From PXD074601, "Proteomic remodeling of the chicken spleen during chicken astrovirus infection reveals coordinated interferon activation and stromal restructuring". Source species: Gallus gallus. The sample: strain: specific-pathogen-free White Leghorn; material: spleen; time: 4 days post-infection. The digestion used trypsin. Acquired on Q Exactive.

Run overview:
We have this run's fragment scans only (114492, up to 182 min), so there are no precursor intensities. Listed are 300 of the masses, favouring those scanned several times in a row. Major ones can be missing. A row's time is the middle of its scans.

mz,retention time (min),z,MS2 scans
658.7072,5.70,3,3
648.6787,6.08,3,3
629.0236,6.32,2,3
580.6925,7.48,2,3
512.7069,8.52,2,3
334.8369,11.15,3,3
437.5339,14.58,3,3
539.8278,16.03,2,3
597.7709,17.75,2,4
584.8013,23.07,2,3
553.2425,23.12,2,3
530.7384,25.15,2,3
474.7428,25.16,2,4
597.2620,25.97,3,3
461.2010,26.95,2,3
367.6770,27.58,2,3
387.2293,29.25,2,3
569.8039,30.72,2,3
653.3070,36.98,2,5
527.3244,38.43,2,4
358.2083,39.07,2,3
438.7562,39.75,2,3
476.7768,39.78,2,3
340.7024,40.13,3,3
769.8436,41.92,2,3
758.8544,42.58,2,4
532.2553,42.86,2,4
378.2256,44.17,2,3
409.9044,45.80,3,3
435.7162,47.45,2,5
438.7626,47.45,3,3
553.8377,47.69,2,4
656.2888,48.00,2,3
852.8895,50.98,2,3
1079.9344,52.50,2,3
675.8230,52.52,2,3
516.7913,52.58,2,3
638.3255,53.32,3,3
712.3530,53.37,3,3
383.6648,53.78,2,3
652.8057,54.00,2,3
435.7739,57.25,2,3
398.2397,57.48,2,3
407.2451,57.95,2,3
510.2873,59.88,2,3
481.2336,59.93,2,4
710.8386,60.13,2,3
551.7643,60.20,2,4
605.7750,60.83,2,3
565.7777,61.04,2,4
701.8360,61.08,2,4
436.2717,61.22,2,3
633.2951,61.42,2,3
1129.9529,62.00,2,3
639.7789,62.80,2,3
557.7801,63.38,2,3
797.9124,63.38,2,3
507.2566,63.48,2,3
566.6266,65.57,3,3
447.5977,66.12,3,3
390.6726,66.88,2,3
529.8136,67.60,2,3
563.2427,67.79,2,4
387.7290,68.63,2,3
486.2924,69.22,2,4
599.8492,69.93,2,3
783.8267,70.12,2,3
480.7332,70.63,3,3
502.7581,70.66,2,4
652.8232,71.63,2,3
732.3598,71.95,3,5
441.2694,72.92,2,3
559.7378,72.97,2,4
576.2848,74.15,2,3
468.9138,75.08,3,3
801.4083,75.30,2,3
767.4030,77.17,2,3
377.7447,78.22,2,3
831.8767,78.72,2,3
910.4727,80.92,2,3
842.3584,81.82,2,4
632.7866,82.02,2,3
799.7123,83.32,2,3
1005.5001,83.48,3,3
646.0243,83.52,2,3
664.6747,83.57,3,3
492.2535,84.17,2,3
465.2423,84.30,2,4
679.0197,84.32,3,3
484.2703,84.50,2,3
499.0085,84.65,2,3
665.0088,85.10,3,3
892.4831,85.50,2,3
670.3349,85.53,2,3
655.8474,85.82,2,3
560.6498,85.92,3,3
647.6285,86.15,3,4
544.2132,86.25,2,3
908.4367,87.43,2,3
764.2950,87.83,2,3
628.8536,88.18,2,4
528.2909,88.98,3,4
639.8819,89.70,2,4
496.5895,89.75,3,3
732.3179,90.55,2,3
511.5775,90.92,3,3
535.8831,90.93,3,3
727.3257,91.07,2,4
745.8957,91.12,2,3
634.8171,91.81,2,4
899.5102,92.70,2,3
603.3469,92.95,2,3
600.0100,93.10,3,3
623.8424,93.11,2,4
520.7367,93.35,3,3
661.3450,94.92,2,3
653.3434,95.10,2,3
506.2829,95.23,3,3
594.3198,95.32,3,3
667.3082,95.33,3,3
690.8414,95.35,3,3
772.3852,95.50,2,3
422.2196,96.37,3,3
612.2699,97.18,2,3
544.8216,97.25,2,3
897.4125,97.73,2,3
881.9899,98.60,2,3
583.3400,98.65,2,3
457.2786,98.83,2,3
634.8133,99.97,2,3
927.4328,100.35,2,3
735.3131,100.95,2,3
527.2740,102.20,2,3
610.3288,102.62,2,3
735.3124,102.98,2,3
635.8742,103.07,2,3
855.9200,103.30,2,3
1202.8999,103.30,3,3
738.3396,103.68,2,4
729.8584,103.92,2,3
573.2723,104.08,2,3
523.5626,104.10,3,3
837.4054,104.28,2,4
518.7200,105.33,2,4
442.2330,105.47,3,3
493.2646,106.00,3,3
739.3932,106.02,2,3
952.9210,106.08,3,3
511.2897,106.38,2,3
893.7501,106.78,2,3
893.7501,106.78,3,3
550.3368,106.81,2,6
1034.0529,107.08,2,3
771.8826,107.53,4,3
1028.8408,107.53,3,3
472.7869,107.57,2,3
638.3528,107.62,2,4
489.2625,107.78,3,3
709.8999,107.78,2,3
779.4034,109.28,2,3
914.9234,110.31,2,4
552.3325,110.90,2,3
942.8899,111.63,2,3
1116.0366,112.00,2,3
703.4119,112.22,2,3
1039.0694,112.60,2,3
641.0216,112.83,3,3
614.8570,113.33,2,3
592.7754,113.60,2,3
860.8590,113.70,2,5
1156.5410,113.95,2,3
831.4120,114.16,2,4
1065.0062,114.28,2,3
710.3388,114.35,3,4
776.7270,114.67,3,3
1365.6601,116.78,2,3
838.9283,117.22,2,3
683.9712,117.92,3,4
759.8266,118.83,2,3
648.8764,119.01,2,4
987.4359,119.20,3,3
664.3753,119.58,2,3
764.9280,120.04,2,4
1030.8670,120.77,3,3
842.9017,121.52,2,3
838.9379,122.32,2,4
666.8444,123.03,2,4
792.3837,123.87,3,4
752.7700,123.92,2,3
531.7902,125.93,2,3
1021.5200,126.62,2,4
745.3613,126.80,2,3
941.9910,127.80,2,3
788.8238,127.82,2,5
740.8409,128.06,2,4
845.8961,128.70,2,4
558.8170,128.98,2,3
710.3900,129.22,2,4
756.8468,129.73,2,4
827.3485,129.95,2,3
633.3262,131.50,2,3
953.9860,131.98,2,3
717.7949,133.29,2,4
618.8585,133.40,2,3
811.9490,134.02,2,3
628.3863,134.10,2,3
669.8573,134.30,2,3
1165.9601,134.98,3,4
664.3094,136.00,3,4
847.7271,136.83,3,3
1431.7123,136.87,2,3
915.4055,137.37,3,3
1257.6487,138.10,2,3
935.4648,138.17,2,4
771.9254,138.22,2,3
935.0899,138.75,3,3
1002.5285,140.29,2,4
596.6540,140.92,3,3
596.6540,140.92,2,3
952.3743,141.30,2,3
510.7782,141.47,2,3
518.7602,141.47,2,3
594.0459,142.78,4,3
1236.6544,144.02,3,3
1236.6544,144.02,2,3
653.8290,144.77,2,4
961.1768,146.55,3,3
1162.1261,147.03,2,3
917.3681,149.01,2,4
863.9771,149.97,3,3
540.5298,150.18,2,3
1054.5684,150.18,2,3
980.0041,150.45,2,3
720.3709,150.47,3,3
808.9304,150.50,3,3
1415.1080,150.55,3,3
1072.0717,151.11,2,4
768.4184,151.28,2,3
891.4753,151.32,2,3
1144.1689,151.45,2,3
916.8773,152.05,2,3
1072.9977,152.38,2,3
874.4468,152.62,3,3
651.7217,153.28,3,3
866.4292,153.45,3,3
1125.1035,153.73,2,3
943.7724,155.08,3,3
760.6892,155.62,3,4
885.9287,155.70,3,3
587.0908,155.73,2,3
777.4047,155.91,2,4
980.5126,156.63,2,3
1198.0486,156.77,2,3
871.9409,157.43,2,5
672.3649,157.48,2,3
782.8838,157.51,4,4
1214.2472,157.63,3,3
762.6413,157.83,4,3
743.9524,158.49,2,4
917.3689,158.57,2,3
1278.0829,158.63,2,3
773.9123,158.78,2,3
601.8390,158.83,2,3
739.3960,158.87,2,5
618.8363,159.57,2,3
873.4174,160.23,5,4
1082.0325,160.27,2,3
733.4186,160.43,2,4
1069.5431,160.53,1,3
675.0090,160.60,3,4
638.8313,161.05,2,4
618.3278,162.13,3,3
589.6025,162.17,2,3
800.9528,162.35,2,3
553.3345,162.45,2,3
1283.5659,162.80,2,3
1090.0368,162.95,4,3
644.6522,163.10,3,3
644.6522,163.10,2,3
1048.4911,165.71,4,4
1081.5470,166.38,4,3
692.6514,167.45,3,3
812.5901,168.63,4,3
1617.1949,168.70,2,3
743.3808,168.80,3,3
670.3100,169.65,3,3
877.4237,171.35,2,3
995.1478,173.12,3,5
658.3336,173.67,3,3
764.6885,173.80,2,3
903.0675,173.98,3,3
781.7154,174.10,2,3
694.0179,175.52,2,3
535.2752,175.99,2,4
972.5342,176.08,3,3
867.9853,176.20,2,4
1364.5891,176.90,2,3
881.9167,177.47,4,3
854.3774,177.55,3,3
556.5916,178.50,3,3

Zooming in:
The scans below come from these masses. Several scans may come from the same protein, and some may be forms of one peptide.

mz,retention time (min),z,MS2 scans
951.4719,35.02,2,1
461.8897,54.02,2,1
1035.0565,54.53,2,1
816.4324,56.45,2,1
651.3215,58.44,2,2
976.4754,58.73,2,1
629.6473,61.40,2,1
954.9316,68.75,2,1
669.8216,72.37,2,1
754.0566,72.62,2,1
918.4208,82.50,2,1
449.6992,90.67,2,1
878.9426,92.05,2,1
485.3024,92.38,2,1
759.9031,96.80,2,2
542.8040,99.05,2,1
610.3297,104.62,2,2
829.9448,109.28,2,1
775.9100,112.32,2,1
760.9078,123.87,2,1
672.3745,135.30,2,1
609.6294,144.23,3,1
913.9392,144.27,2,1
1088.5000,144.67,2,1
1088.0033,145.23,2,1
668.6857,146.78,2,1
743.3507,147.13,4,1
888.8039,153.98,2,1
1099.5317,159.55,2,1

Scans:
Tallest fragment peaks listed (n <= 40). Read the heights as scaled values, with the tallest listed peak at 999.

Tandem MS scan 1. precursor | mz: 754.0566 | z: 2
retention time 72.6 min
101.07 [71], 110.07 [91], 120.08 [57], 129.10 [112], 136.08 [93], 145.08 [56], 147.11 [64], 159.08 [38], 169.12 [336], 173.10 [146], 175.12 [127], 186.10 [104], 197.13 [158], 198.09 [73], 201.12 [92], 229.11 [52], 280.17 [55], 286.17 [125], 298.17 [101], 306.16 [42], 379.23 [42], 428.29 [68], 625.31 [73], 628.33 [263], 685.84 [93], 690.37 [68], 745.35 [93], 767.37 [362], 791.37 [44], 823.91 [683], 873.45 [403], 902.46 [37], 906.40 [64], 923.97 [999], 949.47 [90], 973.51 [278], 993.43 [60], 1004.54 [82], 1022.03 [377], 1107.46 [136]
Matched peaks: -
Call: unknown

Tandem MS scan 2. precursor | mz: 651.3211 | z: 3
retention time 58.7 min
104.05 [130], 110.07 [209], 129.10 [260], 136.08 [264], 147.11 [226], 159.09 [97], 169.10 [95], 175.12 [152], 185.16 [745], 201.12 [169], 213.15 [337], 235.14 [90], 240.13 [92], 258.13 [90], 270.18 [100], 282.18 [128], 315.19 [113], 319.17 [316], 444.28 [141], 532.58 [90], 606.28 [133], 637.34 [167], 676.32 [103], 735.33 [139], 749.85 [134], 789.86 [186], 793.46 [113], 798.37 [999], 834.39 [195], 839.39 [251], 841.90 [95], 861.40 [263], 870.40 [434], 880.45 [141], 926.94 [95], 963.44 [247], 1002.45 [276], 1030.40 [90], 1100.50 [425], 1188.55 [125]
Matched peaks: 175.12 = y1 +R | 319.17 = y3 +GS | 606.28 = y6 +TAD | 735.33 = y7 +E | 834.39 = y8 +V | 963.44 = y9 +E | 1100.50 = y10 +H | 749.85 = y14++ | 798.37 = y15++ +P | 841.90 = y16++ +S | 870.40 = y17++ +G | 926.94 = y18++ +L | 270.18 = b3 +VLG | 789.86 = y15-NH3++ | 861.40 = y17-H2O++ | 185.16 = a2 | 110.07 = immonium H
Call: VLGSPGNNLHEVETADGSR
Match confidence: firm, 99%
Other candidates: none found
Probably co-isolated: ISVYYNEATGGK (2+, m/z 651.32): 147.11 = y1 | 676.32 = y7 | 839.39 = y8 | 1002.45 = y9 | 1188.55 = y11

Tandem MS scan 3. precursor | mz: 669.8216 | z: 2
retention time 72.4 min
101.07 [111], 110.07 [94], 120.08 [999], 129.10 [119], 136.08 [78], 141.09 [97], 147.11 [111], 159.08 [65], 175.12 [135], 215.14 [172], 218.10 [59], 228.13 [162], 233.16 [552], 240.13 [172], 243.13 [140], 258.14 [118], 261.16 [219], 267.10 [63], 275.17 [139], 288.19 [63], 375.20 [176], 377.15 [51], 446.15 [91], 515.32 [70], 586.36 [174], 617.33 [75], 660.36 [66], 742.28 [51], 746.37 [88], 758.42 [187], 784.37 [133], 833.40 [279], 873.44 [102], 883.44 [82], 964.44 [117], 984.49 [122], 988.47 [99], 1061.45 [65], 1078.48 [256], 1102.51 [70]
Matched peaks: 147.11 = y1 +K | 275.17 = y2 +Q | 617.33 = y5 +NDI | 746.37 = y6 +E | 833.40 = y7 +S | 964.44 = y8 +M | 1078.48 = y9 +N | 261.16 = b2 +FL | 375.20 = b3 +N | 258.14 = y2-NH3 | 1061.45 = y9-NH3 | 233.16 = a2 | 228.13 = LN internal | 446.15 = SEND internal | 120.08 = immonium F
Call: FLNMSENDIQK
Match confidence: firm, 99%
Other candidates: none found
Probably co-isolated: GTVQPASNFNDDGDAQVLR (3+, m/z 668.65): 175.12 = y1 | 586.36 = y5 | 758.42 = y7 | 873.44 = y8 | 988.47 = y9 | 1102.51 = y10

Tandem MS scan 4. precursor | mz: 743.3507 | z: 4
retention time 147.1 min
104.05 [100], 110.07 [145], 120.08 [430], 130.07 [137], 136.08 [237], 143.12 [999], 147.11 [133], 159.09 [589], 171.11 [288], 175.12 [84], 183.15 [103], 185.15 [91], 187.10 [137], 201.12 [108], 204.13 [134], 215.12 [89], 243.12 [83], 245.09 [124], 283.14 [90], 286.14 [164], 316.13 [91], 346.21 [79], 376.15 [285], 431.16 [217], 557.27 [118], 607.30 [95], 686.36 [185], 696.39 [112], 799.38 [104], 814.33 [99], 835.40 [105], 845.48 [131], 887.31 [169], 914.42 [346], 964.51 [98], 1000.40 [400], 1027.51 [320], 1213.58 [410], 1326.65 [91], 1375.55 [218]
Matched peaks: 147.11 = y1 +K | 204.13 = y2 +G | 557.27 = y5 +HTD | 914.42 = y8 +DIE | 1027.51 = y9 +L | 1213.58 = y10 +W | 607.30 = y10++ | 171.11 = b2 +AV | 286.14 = b3 +D | 143.12 = a2 | 376.15 = PYD internal | 110.07 = immonium H | 120.08 = immonium F | 136.08 = immonium Y | 159.09 = immonium W
Call: AVDAGFDEHDIPYDVIWLDIEHTDGK
Match confidence: good, 90%
Other candidates: none found

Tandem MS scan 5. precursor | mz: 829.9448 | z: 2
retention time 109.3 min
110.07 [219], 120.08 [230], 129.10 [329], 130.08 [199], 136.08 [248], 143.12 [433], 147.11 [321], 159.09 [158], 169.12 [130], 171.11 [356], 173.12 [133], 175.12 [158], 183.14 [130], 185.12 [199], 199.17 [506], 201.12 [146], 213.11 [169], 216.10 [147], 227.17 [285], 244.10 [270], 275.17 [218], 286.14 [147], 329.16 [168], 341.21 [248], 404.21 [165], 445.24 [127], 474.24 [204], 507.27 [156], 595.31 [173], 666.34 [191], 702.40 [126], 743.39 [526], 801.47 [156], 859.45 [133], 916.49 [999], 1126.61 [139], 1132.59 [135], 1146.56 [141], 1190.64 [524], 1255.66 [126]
Matched peaks: 147.11 = y1 +K | 275.17 = y3 +GA | 404.21 = y4 +E | 743.39 = y7 +PIE | 329.16 = b3 +RGD | 702.40 = b6 +FLL | 801.47 = b7 +V | 916.49 = b8 +D | 507.27 = b9++ +P | 1126.61 = b10 +I | 1255.66 = b11 +E | 129.10 = y1-H2O | 201.12 = y2-NH3 | 120.08 = immonium F
Call: RGDFLLVDPIEEGAK
Match confidence: firm, 99%
Other candidates: none found

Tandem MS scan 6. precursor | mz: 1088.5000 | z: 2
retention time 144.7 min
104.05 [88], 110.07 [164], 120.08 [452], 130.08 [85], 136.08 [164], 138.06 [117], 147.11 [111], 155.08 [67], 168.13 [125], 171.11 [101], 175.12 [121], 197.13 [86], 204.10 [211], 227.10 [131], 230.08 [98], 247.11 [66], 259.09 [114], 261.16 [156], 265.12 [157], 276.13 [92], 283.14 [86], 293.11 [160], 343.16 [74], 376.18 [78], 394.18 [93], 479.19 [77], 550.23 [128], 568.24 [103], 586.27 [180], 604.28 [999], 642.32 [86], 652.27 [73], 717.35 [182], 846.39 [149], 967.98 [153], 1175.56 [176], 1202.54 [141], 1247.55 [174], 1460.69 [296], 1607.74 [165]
Matched peaks: 261.16 = y2 +NK | 376.18 = y3 +D | 604.28 = y5 +PM | 717.35 = y6 +L | 846.39 = y7 +E | 1175.56 = y10 +ESI | 1460.69 = y13 +GEV | 1607.74 = y14 +F | 293.11 = b2 +EY | 568.24 = b5 +FGA | 130.08 = y1-NH3 | 586.27 = y5-H2O | 479.19 = b4-H2O | 550.23 = b5-H2O | 265.12 = a2 | 230.08 = DN internal | 276.13 = FGA internal | 104.05 = immonium M | 120.08 = immonium F | 136.08 = immonium Y
Call: EYFGAFGEVESIELPMDNK at M+1
Match confidence: firm, 99%
Other candidates: none found

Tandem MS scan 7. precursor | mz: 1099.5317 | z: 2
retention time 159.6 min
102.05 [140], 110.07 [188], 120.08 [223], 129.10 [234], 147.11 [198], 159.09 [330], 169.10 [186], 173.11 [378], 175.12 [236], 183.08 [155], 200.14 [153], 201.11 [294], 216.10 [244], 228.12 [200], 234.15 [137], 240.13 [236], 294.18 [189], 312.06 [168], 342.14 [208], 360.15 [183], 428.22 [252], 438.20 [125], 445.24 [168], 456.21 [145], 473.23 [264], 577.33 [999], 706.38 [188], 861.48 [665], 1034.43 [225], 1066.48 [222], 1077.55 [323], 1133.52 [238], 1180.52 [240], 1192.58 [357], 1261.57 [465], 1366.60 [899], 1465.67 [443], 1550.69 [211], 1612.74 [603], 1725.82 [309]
Matched peaks: 147.11 = y1 +K | 294.18 = y2 +F | 577.33 = y5 +PSV | 706.38 = y6 +E | 1066.48 = y9 +DMN | 1180.52 = y10 +N | 1366.60 = y11 +W | 1465.67 = y12 +V | 1612.74 = y13 +F | 1725.82 = y14 +L | 360.15 = b4 | 473.23 = b5 +I | 129.10 = y1-H2O | 342.14 = b4-H2O | 456.21 = b5-NH3 | 445.24 = a5 | 216.10 = TN internal | 102.05 = immonium E | 120.08 = immonium F | 159.09 = immonium W
Call: GSTNILFVWNDMNEPSVFK
Match confidence: firm, 99%
Other candidates: none found

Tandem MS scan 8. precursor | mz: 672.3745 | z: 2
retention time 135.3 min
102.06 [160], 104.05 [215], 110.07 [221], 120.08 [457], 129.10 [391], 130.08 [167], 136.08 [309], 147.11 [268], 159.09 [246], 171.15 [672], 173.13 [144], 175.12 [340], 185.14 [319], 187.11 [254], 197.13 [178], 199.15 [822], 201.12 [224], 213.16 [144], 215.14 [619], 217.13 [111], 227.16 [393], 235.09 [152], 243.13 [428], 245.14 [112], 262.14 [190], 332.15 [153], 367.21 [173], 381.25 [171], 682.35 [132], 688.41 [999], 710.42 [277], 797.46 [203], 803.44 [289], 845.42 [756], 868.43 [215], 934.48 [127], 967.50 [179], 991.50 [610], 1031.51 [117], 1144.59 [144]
Matched peaks: 147.11 = y1 +K | 845.42 = y7 | 1031.51 = y9 +SV | 1144.59 = y10 +L | 381.25 = b4-H2O | 120.08 = immonium F | 136.08 = immonium Y
Call: VVLSVPFSFYGK at M+1
Match confidence: fair, 70%
Other candidates: other [speculative, 30%]

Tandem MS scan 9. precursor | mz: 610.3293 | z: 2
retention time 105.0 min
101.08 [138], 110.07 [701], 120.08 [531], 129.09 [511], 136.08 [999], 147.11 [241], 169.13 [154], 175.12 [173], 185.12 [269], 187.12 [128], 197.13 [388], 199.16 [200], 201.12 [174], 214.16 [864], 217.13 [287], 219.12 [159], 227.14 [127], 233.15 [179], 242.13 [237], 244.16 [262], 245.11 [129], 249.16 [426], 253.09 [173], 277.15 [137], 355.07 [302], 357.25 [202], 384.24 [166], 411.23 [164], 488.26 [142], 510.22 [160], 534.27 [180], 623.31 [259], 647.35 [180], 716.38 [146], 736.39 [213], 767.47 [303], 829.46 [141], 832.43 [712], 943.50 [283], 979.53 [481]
Matched peaks: 147.11 = y1 +K | 488.26 = y4 +FGH | 716.38 = y6 +DI | 829.46 = y7 +L | 943.50 = y8 +N | 277.15 = b2 +LY | 249.16 = a2 | 110.07 = immonium H | 120.08 = immonium F | 136.08 = immonium Y
Call: LYNLDIFGHK
Match confidence: tentative, 60%
Other candidates: other [tentative, 40%]

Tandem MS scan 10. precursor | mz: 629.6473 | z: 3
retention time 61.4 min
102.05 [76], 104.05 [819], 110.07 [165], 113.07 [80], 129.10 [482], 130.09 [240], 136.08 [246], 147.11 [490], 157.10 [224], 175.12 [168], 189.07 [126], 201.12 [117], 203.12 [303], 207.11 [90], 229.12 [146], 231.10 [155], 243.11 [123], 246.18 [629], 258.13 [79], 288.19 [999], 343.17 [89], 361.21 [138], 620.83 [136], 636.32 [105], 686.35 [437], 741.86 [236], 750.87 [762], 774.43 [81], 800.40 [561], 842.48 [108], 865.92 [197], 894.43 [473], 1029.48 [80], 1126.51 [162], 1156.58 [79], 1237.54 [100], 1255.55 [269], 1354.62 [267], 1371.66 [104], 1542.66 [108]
Matched peaks: 147.11 = y1 +K | 246.18 = y2 +V | 361.21 = y3 +D | 842.48 = y7 | 1156.58 = y10 +AQD | 686.35 = y12++ +TN | 750.87 = y13++ +E | 800.40 = y14++ +V | 865.92 = y15++ +M | 894.43 = y16++ +G | 130.09 = y1-NH3 | 741.86 = y13-H2O++ | 129.10 = a2 | 189.07 = GM internal | 201.12 = VE-CO internal | 229.12 = VE internal | 102.05 = immonium E | 104.05 = immonium M
Call: VGMVETNAQDRPLDDVK
Match confidence: firm, 99%
Other candidates: none found

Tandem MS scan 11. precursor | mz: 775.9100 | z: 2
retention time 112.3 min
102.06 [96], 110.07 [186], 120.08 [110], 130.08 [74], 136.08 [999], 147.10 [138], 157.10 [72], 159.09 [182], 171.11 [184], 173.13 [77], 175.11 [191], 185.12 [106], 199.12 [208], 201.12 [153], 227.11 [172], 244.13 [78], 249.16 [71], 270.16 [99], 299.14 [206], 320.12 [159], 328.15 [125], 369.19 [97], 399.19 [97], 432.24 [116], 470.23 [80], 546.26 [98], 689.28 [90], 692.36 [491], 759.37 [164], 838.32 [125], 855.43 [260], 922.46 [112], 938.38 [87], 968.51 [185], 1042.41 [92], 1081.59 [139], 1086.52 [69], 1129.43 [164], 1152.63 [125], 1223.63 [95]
Matched peaks: 432.24 = y4 | 692.36 = y6 +PY | 855.43 = y7 +Y | 968.51 = y8 +L | 1081.59 = y9 +L | 1152.63 = y10 +A | 328.15 = b3 +TPE | 399.19 = b4 +A | 470.23 = b5 +A | 244.13 = y2-H2O | 546.26 = PYGLD internal | 102.06 = immonium E | 136.08 = immonium Y
Call: TPEAALLYPYGLDK
Match confidence: firm, 99%
Other candidates: none found

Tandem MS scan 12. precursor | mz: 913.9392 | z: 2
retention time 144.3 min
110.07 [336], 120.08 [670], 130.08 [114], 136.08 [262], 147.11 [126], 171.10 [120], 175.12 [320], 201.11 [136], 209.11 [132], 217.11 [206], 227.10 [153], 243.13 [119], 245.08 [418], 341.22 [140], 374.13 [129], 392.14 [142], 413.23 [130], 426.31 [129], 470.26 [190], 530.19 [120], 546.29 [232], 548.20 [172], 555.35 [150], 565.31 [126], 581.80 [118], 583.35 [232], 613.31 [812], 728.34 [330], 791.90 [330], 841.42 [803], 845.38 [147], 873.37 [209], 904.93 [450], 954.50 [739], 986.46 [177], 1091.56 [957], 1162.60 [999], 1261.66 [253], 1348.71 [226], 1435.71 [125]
Matched peaks: 175.12 = y1 +R | 613.31 = y4 +YFQ | 728.34 = y5 +D | 841.42 = y6 +I | 954.50 = y7 +I | 1091.56 = y8 +H | 546.29 = y8++ | 1162.60 = y9 +A | 581.80 = y9++ | 1261.66 = y10 +V | 1348.71 = y11 +S | 791.90 = y13++ +FS | 392.14 = b3 +EDF | 873.37 = b8 | 986.46 = b9 +I | 374.13 = b3-H2O | 548.20 = b5-H2O | 845.38 = a8 | 904.93 = prec-H2O++ | 110.07 = immonium H | 120.08 = immonium F | 136.08 = immonium Y
Call: EDFSSVAHIIDYFQR
Match confidence: firm, 99%
Other candidates: none found

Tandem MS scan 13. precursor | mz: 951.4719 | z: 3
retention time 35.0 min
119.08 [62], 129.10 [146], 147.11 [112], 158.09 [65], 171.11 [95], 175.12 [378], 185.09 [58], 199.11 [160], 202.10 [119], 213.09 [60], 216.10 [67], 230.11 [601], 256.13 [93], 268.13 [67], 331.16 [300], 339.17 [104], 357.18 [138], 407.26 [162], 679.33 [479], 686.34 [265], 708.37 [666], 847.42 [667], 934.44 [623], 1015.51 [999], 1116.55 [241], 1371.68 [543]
Matched peaks: -
Call: unknown

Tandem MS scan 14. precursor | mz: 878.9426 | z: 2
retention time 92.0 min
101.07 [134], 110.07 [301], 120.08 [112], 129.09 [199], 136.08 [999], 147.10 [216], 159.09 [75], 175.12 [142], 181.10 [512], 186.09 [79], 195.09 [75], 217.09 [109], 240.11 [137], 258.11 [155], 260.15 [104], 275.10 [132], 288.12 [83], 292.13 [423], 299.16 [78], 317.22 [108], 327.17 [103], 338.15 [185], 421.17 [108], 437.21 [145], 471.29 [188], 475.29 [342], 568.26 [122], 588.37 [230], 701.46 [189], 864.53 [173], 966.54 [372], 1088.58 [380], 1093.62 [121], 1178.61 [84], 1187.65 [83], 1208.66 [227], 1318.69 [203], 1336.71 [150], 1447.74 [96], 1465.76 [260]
Matched peaks: 317.22 = y3 +GLK | 475.29 = y5 +GT | 588.37 = y6 +L | 701.46 = y7 +L | 864.53 = y8 +Y | 1093.62 = y10 +QT | 1208.66 = y11 +D | 1336.71 = y12 +Q | 1465.76 = y13 +E | 292.13 = b2 +YQ | 421.17 = b3 +E | 1447.74 = y13-H2O | 275.10 = b2-NH3 | 258.11 = QE internal | 136.08 = immonium Y
Call: YQEQDQTYLLGTGLK
Match confidence: firm, 99%
Other candidates: none found

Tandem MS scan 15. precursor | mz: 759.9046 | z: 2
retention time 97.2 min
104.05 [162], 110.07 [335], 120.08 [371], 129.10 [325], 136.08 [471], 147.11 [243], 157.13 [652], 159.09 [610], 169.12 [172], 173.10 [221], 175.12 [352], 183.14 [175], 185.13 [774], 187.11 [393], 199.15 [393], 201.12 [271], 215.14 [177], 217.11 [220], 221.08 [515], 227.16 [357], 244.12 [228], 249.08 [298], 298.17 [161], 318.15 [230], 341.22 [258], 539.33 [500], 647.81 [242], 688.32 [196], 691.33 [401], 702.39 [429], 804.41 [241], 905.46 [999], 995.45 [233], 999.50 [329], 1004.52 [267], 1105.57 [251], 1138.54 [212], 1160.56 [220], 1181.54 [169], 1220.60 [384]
Matched peaks: 691.33 = y6 | 804.41 = y7 +L | 905.46 = y8 +T | 1004.52 = y9 +V | 1105.57 = y10 +T | 1220.60 = y11 +D | 157.13 = a2
Call: ALLDTVTLSDENVK at M+1
Match confidence: good, 90%
Other candidates: none found

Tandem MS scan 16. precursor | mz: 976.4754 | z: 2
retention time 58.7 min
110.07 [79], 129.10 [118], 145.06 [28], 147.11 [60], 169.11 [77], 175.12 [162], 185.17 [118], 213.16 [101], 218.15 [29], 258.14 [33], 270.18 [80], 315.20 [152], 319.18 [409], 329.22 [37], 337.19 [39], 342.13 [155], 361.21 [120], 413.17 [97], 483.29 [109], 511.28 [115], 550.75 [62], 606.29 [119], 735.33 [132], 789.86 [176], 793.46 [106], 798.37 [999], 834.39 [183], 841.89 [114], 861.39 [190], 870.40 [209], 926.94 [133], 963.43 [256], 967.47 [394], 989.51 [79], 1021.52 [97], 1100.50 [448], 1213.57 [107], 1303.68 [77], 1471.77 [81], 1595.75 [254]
The same neutral mass as scan 2, at another charge and at about the same time. The peaks in common include that scan's y7, y8, y9, y10, y15++, y16++, y17++ and y18++.
Matched peaks: 175.12 = y1 +R | 319.18 = y3 +GS | 606.29 = y6 +TAD | 735.33 = y7 +E | 834.39 = y8 +V | 963.43 = y9 +E | 1100.50 = y10 +H | 550.75 = y10++ | 1213.57 = y11 +L | 1595.75 = y15 | 798.37 = y15++ | 841.89 = y16++ +S | 870.40 = y17++ +G | 926.94 = y18++ +L | 213.16 = b2 +VL | 270.18 = b3 +G | 989.51 = b10 | 789.86 = y15-NH3++ | 861.39 = y17-H2O++ | 185.17 = a2 | 967.47 = prec-H2O++ | 145.06 = GS internal | 258.14 = LGS internal | 110.07 = immonium H
Call: VLGSPGNNLHEVETADGSR
Match confidence: firm, 99%
Other candidates: none found

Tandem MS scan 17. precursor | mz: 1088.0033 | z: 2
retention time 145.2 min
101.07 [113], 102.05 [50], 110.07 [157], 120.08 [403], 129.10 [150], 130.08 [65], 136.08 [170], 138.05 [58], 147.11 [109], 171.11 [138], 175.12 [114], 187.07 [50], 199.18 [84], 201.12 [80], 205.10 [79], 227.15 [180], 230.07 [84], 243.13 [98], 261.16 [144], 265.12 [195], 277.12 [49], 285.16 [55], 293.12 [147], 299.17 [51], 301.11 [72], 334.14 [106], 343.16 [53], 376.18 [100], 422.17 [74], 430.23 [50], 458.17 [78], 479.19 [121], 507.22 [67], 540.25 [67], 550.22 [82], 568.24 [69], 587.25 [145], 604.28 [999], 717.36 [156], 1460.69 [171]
Matched peaks: 147.11 = y1 +K | 261.16 = y2 +N | 376.18 = y3 +D | 507.22 = y4 +M | 604.28 = y5 +P | 717.36 = y6 +L | 1460.69 = y13 | 293.12 = b2 +EY | 568.24 = b5 +FGA | 129.10 = y1-H2O | 587.25 = y5-NH3 | 422.17 = b3-H2O | 479.19 = b4-H2O | 550.22 = b5-H2O | 265.12 = a2 | 540.25 = a5 | 187.07 = GE internal | 201.12 = SI internal | 205.10 = FG internal | 243.13 = IE internal | 334.14 = FGE internal | 458.17 = PMDN internal | 120.08 = immonium F | 136.08 = immonium Y
Call: EYFGAFGEVESIELPMDNK
Match confidence: firm, 99%
Other candidates: none found

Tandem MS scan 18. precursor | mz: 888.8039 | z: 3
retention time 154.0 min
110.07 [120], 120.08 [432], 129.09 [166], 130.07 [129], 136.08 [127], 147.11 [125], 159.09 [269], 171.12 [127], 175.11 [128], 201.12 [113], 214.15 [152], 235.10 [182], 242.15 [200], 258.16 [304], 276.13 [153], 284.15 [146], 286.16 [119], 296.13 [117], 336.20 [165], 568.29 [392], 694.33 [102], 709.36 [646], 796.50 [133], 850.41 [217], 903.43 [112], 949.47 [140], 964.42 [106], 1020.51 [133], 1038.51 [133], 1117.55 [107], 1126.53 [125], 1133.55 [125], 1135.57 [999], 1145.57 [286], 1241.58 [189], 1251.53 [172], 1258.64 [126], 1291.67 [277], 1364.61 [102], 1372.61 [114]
Matched peaks: 147.11 = y1 +K | 709.36 = y7 | 1038.51 = y10 +TEV | 1135.57 = y11 +P | 568.29 = y11++ | 1291.67 = y13 +GV | 286.16 = b2 +WV | 903.43 = b7 | 1145.57 = b9 +LE | 1258.64 = b10 +L | 1020.51 = y10-H2O | 1117.55 = y11-H2O | 258.16 = a2 | 276.13 = FQ internal | 110.07 = immonium H | 120.08 = immonium F | 159.09 = immonium W
Call: WVFQVNELELIGVPTEVPHAAADK at M+2
Match confidence: good, 90%
Other candidates: none found

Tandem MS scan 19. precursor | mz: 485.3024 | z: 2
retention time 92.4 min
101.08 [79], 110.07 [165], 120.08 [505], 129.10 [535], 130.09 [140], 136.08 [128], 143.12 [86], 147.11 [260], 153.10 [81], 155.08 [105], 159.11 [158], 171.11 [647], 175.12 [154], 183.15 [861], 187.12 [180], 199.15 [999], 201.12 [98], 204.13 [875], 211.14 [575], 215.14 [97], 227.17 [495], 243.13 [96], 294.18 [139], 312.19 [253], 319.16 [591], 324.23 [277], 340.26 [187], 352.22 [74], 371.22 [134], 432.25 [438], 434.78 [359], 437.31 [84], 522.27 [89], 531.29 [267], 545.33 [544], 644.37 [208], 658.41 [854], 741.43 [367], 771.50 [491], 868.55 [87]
Matched peaks: 147.11 = y1 +K | 204.13 = y2 +G | 319.16 = y3 +D | 432.25 = y4 +I | 545.33 = y5 +L | 658.41 = y6 +L | 771.50 = y7 +L | 868.55 = y8 +P | 434.78 = y8++ | 312.19 = b3 +TPL | 129.10 = y1-H2O | 130.09 = y1-NH3 | 294.18 = b3-H2O | 171.11 = a2 | 183.15 = PL-CO internal | 211.14 = PL internal | 324.23 = PLL internal | 340.26 = LLL internal | 437.31 = PLLL internal
Call: TPLLLIDGK
Match confidence: firm, 99%
Other candidates: none found

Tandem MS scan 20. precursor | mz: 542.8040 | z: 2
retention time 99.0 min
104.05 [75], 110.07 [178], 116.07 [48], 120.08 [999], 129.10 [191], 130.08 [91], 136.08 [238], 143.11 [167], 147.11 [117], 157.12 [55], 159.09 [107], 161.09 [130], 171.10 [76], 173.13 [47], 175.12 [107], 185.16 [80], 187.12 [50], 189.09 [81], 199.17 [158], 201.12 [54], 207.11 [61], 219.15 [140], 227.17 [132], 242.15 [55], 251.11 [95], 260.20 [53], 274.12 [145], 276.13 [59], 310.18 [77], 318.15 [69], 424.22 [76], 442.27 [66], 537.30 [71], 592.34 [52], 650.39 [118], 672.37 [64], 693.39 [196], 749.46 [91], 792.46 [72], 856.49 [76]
Matched peaks: 147.11 = y1 +K | 424.22 = y3 +NY | 537.30 = y4 +L | 650.39 = y5 +I | 749.46 = y6 +V | 189.09 = b2 +TS | 130.08 = y1-NH3 | 318.15 = b3-H2O | 161.09 = a2 | 227.17 = IL internal | 120.08 = immonium F | 136.08 = immonium Y
Call: TSFVILNYK
Match confidence: firm, 99%
Other candidates: none found

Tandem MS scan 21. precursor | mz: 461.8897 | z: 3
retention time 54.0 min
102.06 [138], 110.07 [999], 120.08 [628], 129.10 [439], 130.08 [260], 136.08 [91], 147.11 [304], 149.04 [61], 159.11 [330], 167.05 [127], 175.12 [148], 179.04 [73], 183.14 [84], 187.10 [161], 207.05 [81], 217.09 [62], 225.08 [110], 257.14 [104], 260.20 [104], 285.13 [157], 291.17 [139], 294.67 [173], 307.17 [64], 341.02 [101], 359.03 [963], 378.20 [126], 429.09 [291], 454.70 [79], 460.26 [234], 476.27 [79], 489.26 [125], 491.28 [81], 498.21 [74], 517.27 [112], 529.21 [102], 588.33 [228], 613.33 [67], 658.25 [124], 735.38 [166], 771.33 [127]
Matched peaks: 147.11 = y1 +K | 260.20 = y2 +L | 476.27 = y4 +SE | 613.33 = y5 +H | 307.17 = y5++ | 285.13 = b2 +HF | 529.21 = b4 +ED | 658.25 = b5 +E | 771.33 = b6 +L | 454.70 = b7++ +H | 498.21 = b8++ +S | 257.14 = a2 | 102.06 = immonium E | 110.07 = immonium H | 120.08 = immonium F
Call: HFEDELHSELK
Match confidence: firm, 99%
Other candidates: none found

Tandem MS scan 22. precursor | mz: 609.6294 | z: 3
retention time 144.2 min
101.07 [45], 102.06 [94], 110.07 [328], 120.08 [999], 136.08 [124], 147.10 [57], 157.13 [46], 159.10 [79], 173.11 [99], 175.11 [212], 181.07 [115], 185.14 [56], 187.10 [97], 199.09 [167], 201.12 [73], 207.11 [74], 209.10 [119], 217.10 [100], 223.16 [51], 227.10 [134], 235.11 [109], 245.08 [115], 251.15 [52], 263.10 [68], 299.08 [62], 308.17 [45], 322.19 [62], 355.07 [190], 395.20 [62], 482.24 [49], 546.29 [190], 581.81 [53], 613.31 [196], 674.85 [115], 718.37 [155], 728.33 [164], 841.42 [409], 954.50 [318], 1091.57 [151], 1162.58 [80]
Same neutral mass as scan 12, in a different charge state and at about the same time. Shared peaks include scan 12's y4, y5, y6, y7, y8, y8++ and y9++.
Matched peaks: 613.31 = y4 | 728.33 = y5 +D | 841.42 = y6 +I | 954.50 = y7 +I | 1091.57 = y8 +H | 546.29 = y8++ | 581.81 = y9++ +A | 674.85 = y11++ +SV | 718.37 = y12++ +S | 102.06 = a1 | 207.11 = FS-CO internal | 209.10 = AH internal | 217.10 = FS-H2O internal | 223.16 = HI-CO internal | 235.11 = FS internal | 251.15 = HI internal | 263.10 = DF internal | 308.17 = VAH internal | 322.19 = AHI internal | 395.20 = SVAH internal | 101.07 = immonium Q | 110.07 = immonium H | 120.08 = immonium F | 136.08 = immonium Y
Call: EDFSSVAHIIDYFQR
Match confidence: firm, 99%
Other candidates: none found

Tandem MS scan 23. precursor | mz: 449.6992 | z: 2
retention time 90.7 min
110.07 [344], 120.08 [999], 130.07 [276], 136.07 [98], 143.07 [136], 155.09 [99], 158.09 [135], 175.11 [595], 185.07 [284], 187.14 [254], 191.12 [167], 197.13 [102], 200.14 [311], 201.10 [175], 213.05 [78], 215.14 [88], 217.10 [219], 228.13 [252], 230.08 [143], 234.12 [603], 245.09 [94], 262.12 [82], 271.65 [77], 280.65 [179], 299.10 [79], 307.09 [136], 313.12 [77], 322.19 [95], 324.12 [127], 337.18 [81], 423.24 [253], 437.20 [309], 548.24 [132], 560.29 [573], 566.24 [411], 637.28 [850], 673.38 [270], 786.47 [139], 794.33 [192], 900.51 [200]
Matched peaks: 324.12 = y2 +C(+45.99)R | 437.20 = y3 +L | 566.24 = y4 +E | 637.28 = y5 +A | 262.12 = b2 +NF | 307.09 = y2-NH3 | 548.24 = y4-H2O | 245.09 = b2-NH3 | 234.12 = a2 | 120.08 = immonium F
Call: NFAELC(+45.99)R
Match confidence: firm, 99%
Other candidates: none found
Probably co-isolated: DNTINLIHTFR (3+, m/z 448.57): 230.08 = b2 | 322.19 = y2 | 423.24 = y3 | 560.29 = y4 | 673.38 = y5 | 786.47 = y6 | 900.51 = y7

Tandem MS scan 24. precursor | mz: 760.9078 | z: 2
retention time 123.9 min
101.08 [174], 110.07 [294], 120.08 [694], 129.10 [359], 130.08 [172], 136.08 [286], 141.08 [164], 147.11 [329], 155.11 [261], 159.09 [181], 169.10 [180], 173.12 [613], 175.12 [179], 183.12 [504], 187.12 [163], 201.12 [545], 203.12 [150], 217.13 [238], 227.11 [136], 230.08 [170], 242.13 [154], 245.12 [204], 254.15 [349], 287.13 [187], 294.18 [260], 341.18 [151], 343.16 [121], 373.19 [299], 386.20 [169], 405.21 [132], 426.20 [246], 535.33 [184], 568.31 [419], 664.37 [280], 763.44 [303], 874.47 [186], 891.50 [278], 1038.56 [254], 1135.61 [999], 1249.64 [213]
Matched peaks: 147.11 = y1 +K | 294.18 = y2 +F | 535.33 = y4 +LQ | 664.37 = y5 +E | 763.44 = y6 +V | 891.50 = y7 +Q | 1038.56 = y8 +F | 1135.61 = y9 +P | 568.31 = y9++ | 201.12 = b2 +VT | 386.20 = b4 +AN | 405.21 = y3-NH3 | 874.47 = y7-NH3 | 254.15 = b3-H2O | 287.13 = TAN internal | 373.19 = PFQ internal | 120.08 = immonium F
Call: VTANPFQVELQFK
Match confidence: firm, 99%
Other candidates: none found

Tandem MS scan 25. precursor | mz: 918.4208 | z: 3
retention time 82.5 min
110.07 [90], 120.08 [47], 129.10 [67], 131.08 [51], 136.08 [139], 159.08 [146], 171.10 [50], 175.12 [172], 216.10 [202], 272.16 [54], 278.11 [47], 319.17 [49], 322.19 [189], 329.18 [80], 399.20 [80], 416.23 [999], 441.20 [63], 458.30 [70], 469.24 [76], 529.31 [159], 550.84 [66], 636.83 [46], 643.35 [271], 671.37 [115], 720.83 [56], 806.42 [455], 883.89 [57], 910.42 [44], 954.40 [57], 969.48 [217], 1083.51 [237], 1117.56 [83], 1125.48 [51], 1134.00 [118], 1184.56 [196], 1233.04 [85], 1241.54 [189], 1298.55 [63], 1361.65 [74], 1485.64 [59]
Matched peaks: 175.12 = y1 +R | 319.17 = y3 +GS | 416.23 = y4 +P | 529.31 = y5 +I | 643.35 = y6 +N | 806.42 = y7 +Y | 969.48 = y8 +Y | 1083.51 = y9 +N | 1184.56 = y10 +T | 1134.00 = y21++ | 1241.54 = y24++ +GGT | 159.08 = b2 +TG | 272.16 = b3 +L | 329.18 = b4 +G | 720.83 = b16++ | 399.20 = y4-NH3 | 1125.48 = y21-NH3++ | 1233.04 = y24-NH3++ | 469.24 = b6-H2O | 883.89 = b19-H2O++ | 131.08 = a2 | 216.10 = TN internal | 278.11 = NY internal | 110.07 = immonium H | 120.08 = immonium F | 136.08 = immonium Y
Call: TGLGGTPAHAGFNSGDETNYYNIPGSR
Match confidence: firm, 99%
Other candidates: none found

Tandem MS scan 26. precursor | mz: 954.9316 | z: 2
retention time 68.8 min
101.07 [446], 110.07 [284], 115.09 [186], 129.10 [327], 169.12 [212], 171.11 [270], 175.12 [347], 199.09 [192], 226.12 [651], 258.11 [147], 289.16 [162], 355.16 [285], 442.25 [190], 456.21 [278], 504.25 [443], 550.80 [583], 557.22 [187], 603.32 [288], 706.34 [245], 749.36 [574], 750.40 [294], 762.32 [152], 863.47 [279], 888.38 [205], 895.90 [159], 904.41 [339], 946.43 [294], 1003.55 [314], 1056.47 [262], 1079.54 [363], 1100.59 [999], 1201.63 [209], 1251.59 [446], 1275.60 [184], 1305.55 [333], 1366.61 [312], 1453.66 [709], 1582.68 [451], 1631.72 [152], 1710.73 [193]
Matched peaks: 175.12 = y1 +R | 289.16 = y2 +N | 504.25 = y4 +NT | 603.32 = y5 +V | 863.47 = y7 +LF | 1079.54 = y9 +SE | 1251.59 = y11 +GD | 1366.61 = y12 +D | 1453.66 = y13 +S | 1582.68 = y14 +E | 904.41 = y16++ +PQ | 456.21 = b4 | 895.90 = y16-NH3++ | 171.11 = a2 | 946.43 = prec-NH3++ | 226.12 = PQ internal | 258.11 = QE internal | 355.16 = PQE internal | 557.22 = PQESD internal | 101.07 = immonium Q
Call: TPQESDGDSELFVNTNR
Match confidence: firm, 99%
Other candidates: none found

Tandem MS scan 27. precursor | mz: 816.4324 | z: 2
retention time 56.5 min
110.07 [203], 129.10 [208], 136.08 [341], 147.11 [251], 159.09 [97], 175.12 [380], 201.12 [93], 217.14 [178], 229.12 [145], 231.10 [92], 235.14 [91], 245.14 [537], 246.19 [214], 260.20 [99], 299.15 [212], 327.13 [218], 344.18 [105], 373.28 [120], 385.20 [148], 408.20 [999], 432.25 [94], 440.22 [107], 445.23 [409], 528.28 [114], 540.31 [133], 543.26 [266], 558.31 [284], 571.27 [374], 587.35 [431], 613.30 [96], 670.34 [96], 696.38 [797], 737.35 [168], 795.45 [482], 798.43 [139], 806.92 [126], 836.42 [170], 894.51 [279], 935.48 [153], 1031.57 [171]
Matched peaks: 175.12 = y1 +R | 528.28 = y4 +PQQ | 696.38 = y6 +PA | 795.45 = y7 +V | 894.51 = y8 +V | 1031.57 = y9 +H | 229.12 = b2 +EV | 737.35 = b6 | 836.42 = b7 +V | 935.48 = b8 +V | 201.12 = a2 | 806.92 = prec-H2O++ | 110.07 = immonium H
Call: EVLEEHVVPAPQQR at M+1
Match confidence: firm, 99%
Other candidates: none found

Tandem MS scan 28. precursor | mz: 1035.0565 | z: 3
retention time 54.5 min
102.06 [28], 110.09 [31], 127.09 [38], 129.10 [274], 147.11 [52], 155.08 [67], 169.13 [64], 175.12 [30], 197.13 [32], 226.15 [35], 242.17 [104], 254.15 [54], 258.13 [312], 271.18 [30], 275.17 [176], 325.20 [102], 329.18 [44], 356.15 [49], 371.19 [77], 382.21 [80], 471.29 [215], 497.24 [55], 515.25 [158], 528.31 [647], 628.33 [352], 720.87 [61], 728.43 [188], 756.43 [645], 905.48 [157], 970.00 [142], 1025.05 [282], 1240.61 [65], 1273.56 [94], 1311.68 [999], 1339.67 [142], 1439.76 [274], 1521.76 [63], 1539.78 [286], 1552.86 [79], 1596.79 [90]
Matched peaks: -
Call: no peptide assigned

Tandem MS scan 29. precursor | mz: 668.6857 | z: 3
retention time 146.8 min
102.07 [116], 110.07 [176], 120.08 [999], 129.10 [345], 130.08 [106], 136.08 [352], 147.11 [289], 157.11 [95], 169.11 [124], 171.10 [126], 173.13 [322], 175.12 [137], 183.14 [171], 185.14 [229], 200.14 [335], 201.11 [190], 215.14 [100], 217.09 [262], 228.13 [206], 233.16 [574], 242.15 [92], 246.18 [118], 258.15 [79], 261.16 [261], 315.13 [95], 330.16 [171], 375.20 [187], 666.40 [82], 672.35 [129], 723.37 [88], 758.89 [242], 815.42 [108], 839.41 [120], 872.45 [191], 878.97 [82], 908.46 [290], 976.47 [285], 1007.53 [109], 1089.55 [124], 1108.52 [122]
Matched peaks: 147.11 = y1 +K | 246.18 = y2 +V | 839.41 = y7 | 976.47 = y8 +H | 1089.55 = y9 +L | 723.37 = y12++ +NEL | 758.89 = y13++ +A | 815.42 = y14++ +I | 872.45 = y15++ +N | 261.16 = b2 +LF | 375.20 = b3 +N | 233.16 = a2 | 200.14 = NI-CO internal | 228.13 = NI internal | 315.13 = ANE internal | 110.07 = immonium H | 120.08 = immonium F | 136.08 = immonium Y
Call: LFNIANELLHTEEAYVK
Match confidence: firm, 99%
Other candidates: none found

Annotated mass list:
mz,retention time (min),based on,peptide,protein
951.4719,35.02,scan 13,no label,-
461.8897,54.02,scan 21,HFEDELHSELK,PPIL1
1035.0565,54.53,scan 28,no label,-
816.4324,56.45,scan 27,EVLEEHVVPAPQQR at M+1,eif1ad
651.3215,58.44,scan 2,VLGSPGNNLHEVETADGSR,eif1ad
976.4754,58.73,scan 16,VLGSPGNNLHEVETADGSR,eif1ad
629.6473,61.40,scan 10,VGMVETNAQDRPLDDVK,PPIL1
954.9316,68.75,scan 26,TPQESDGDSELFVNTNR,eif1ad
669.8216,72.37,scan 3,FLNMSENDIQK,LCP2
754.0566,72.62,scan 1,no label,-
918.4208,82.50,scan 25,TGLGGTPAHAGFNSGDETNYYNIPGSR,NIDO domain-containing protein (A0A8V0X134)
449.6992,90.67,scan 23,NFAELC(+45.99)R,PPIL1
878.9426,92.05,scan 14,YQEQDQTYLLGTGLK,LCP2
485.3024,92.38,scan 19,TPLLLIDGK,LCP2
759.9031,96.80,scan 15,ALLDTVTLSDENVK at M+1,GANC
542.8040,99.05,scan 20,TSFVILNYK,NIDO domain-containing protein (A0A8V0X134)
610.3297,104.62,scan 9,LYNLDIFGHK (uncertain),"GANC, if the peptide is right"
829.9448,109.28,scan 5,RGDFLLVDPIEEGAK,eif1ad
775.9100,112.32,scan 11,TPEAALLYPYGLDK,NIDO domain-containing protein (A0A8V0X134)
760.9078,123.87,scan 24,VTANPFQVELQFK,GANC
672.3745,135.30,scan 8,VVLSVPFSFYGK at M+1 (uncertain),"NIDO domain-containing protein (A0A8V0X134), if the peptide is right"
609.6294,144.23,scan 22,EDFSSVAHIIDYFQR,LCP2
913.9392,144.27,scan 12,EDFSSVAHIIDYFQR,LCP2
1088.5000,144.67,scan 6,EYFGAFGEVESIELPMDNK at M+1,HNRNPD
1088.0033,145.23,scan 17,EYFGAFGEVESIELPMDNK,HNRNPD
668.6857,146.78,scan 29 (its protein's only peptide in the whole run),LFNIANELLHTEEAYVK,FGD3 (rests on one peptide)
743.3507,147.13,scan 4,AVDAGFDEHDIPYDVIWLDIEHTDGK,GANC
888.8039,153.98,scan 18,WVFQVNELELIGVPTEVPHAAADK at M+2,NIDO domain-containing protein (A0A8V0X134)
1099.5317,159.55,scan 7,GSTNILFVWNDMNEPSVFK,GANC

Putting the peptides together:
- Scans 2, 5, 16, 26 and 27: 4 peptides of Probable RNA-binding protein EIF1AD (eif1ad, Q6K1L7). These scans cover residues 13-26, 30-48, 65-79 and 113-129 of its 188 residues.
- Scans 3, 12, 14, 19 and 22: 4 peptides of Lymphocyte cytosolic protein 2 (LCP2, A0A8V0YA21). These scans cover residues 77-87, 503-517 and 520-543 of its 561 residues.
- Scans 4, 7, 15 and 24: 4 peptides of Glucosidase alpha, neutral C (GANC, A0A8V0Z9N2). These scans cover residues 45-58, 134-146, 380-405 and 501-519 of its 912 residues. Scan 9 may belong here too.
- Scans 10, 21 and 23: 3 peptides of Peptidyl-prolyl cis-trans isomerase (PPIL1, A0A1D5PW44). These scans cover residues 38-44, 81-91 and 142-158 of its 166 residues.
- Scans 11, 18, 20 and 25: 4 peptides of NIDO domain-containing protein (A0A8V0X134). These scans cover residues 193-206, 347-355, 371-397 and 416-439 of its 443 residues. Scan 8 may belong here too.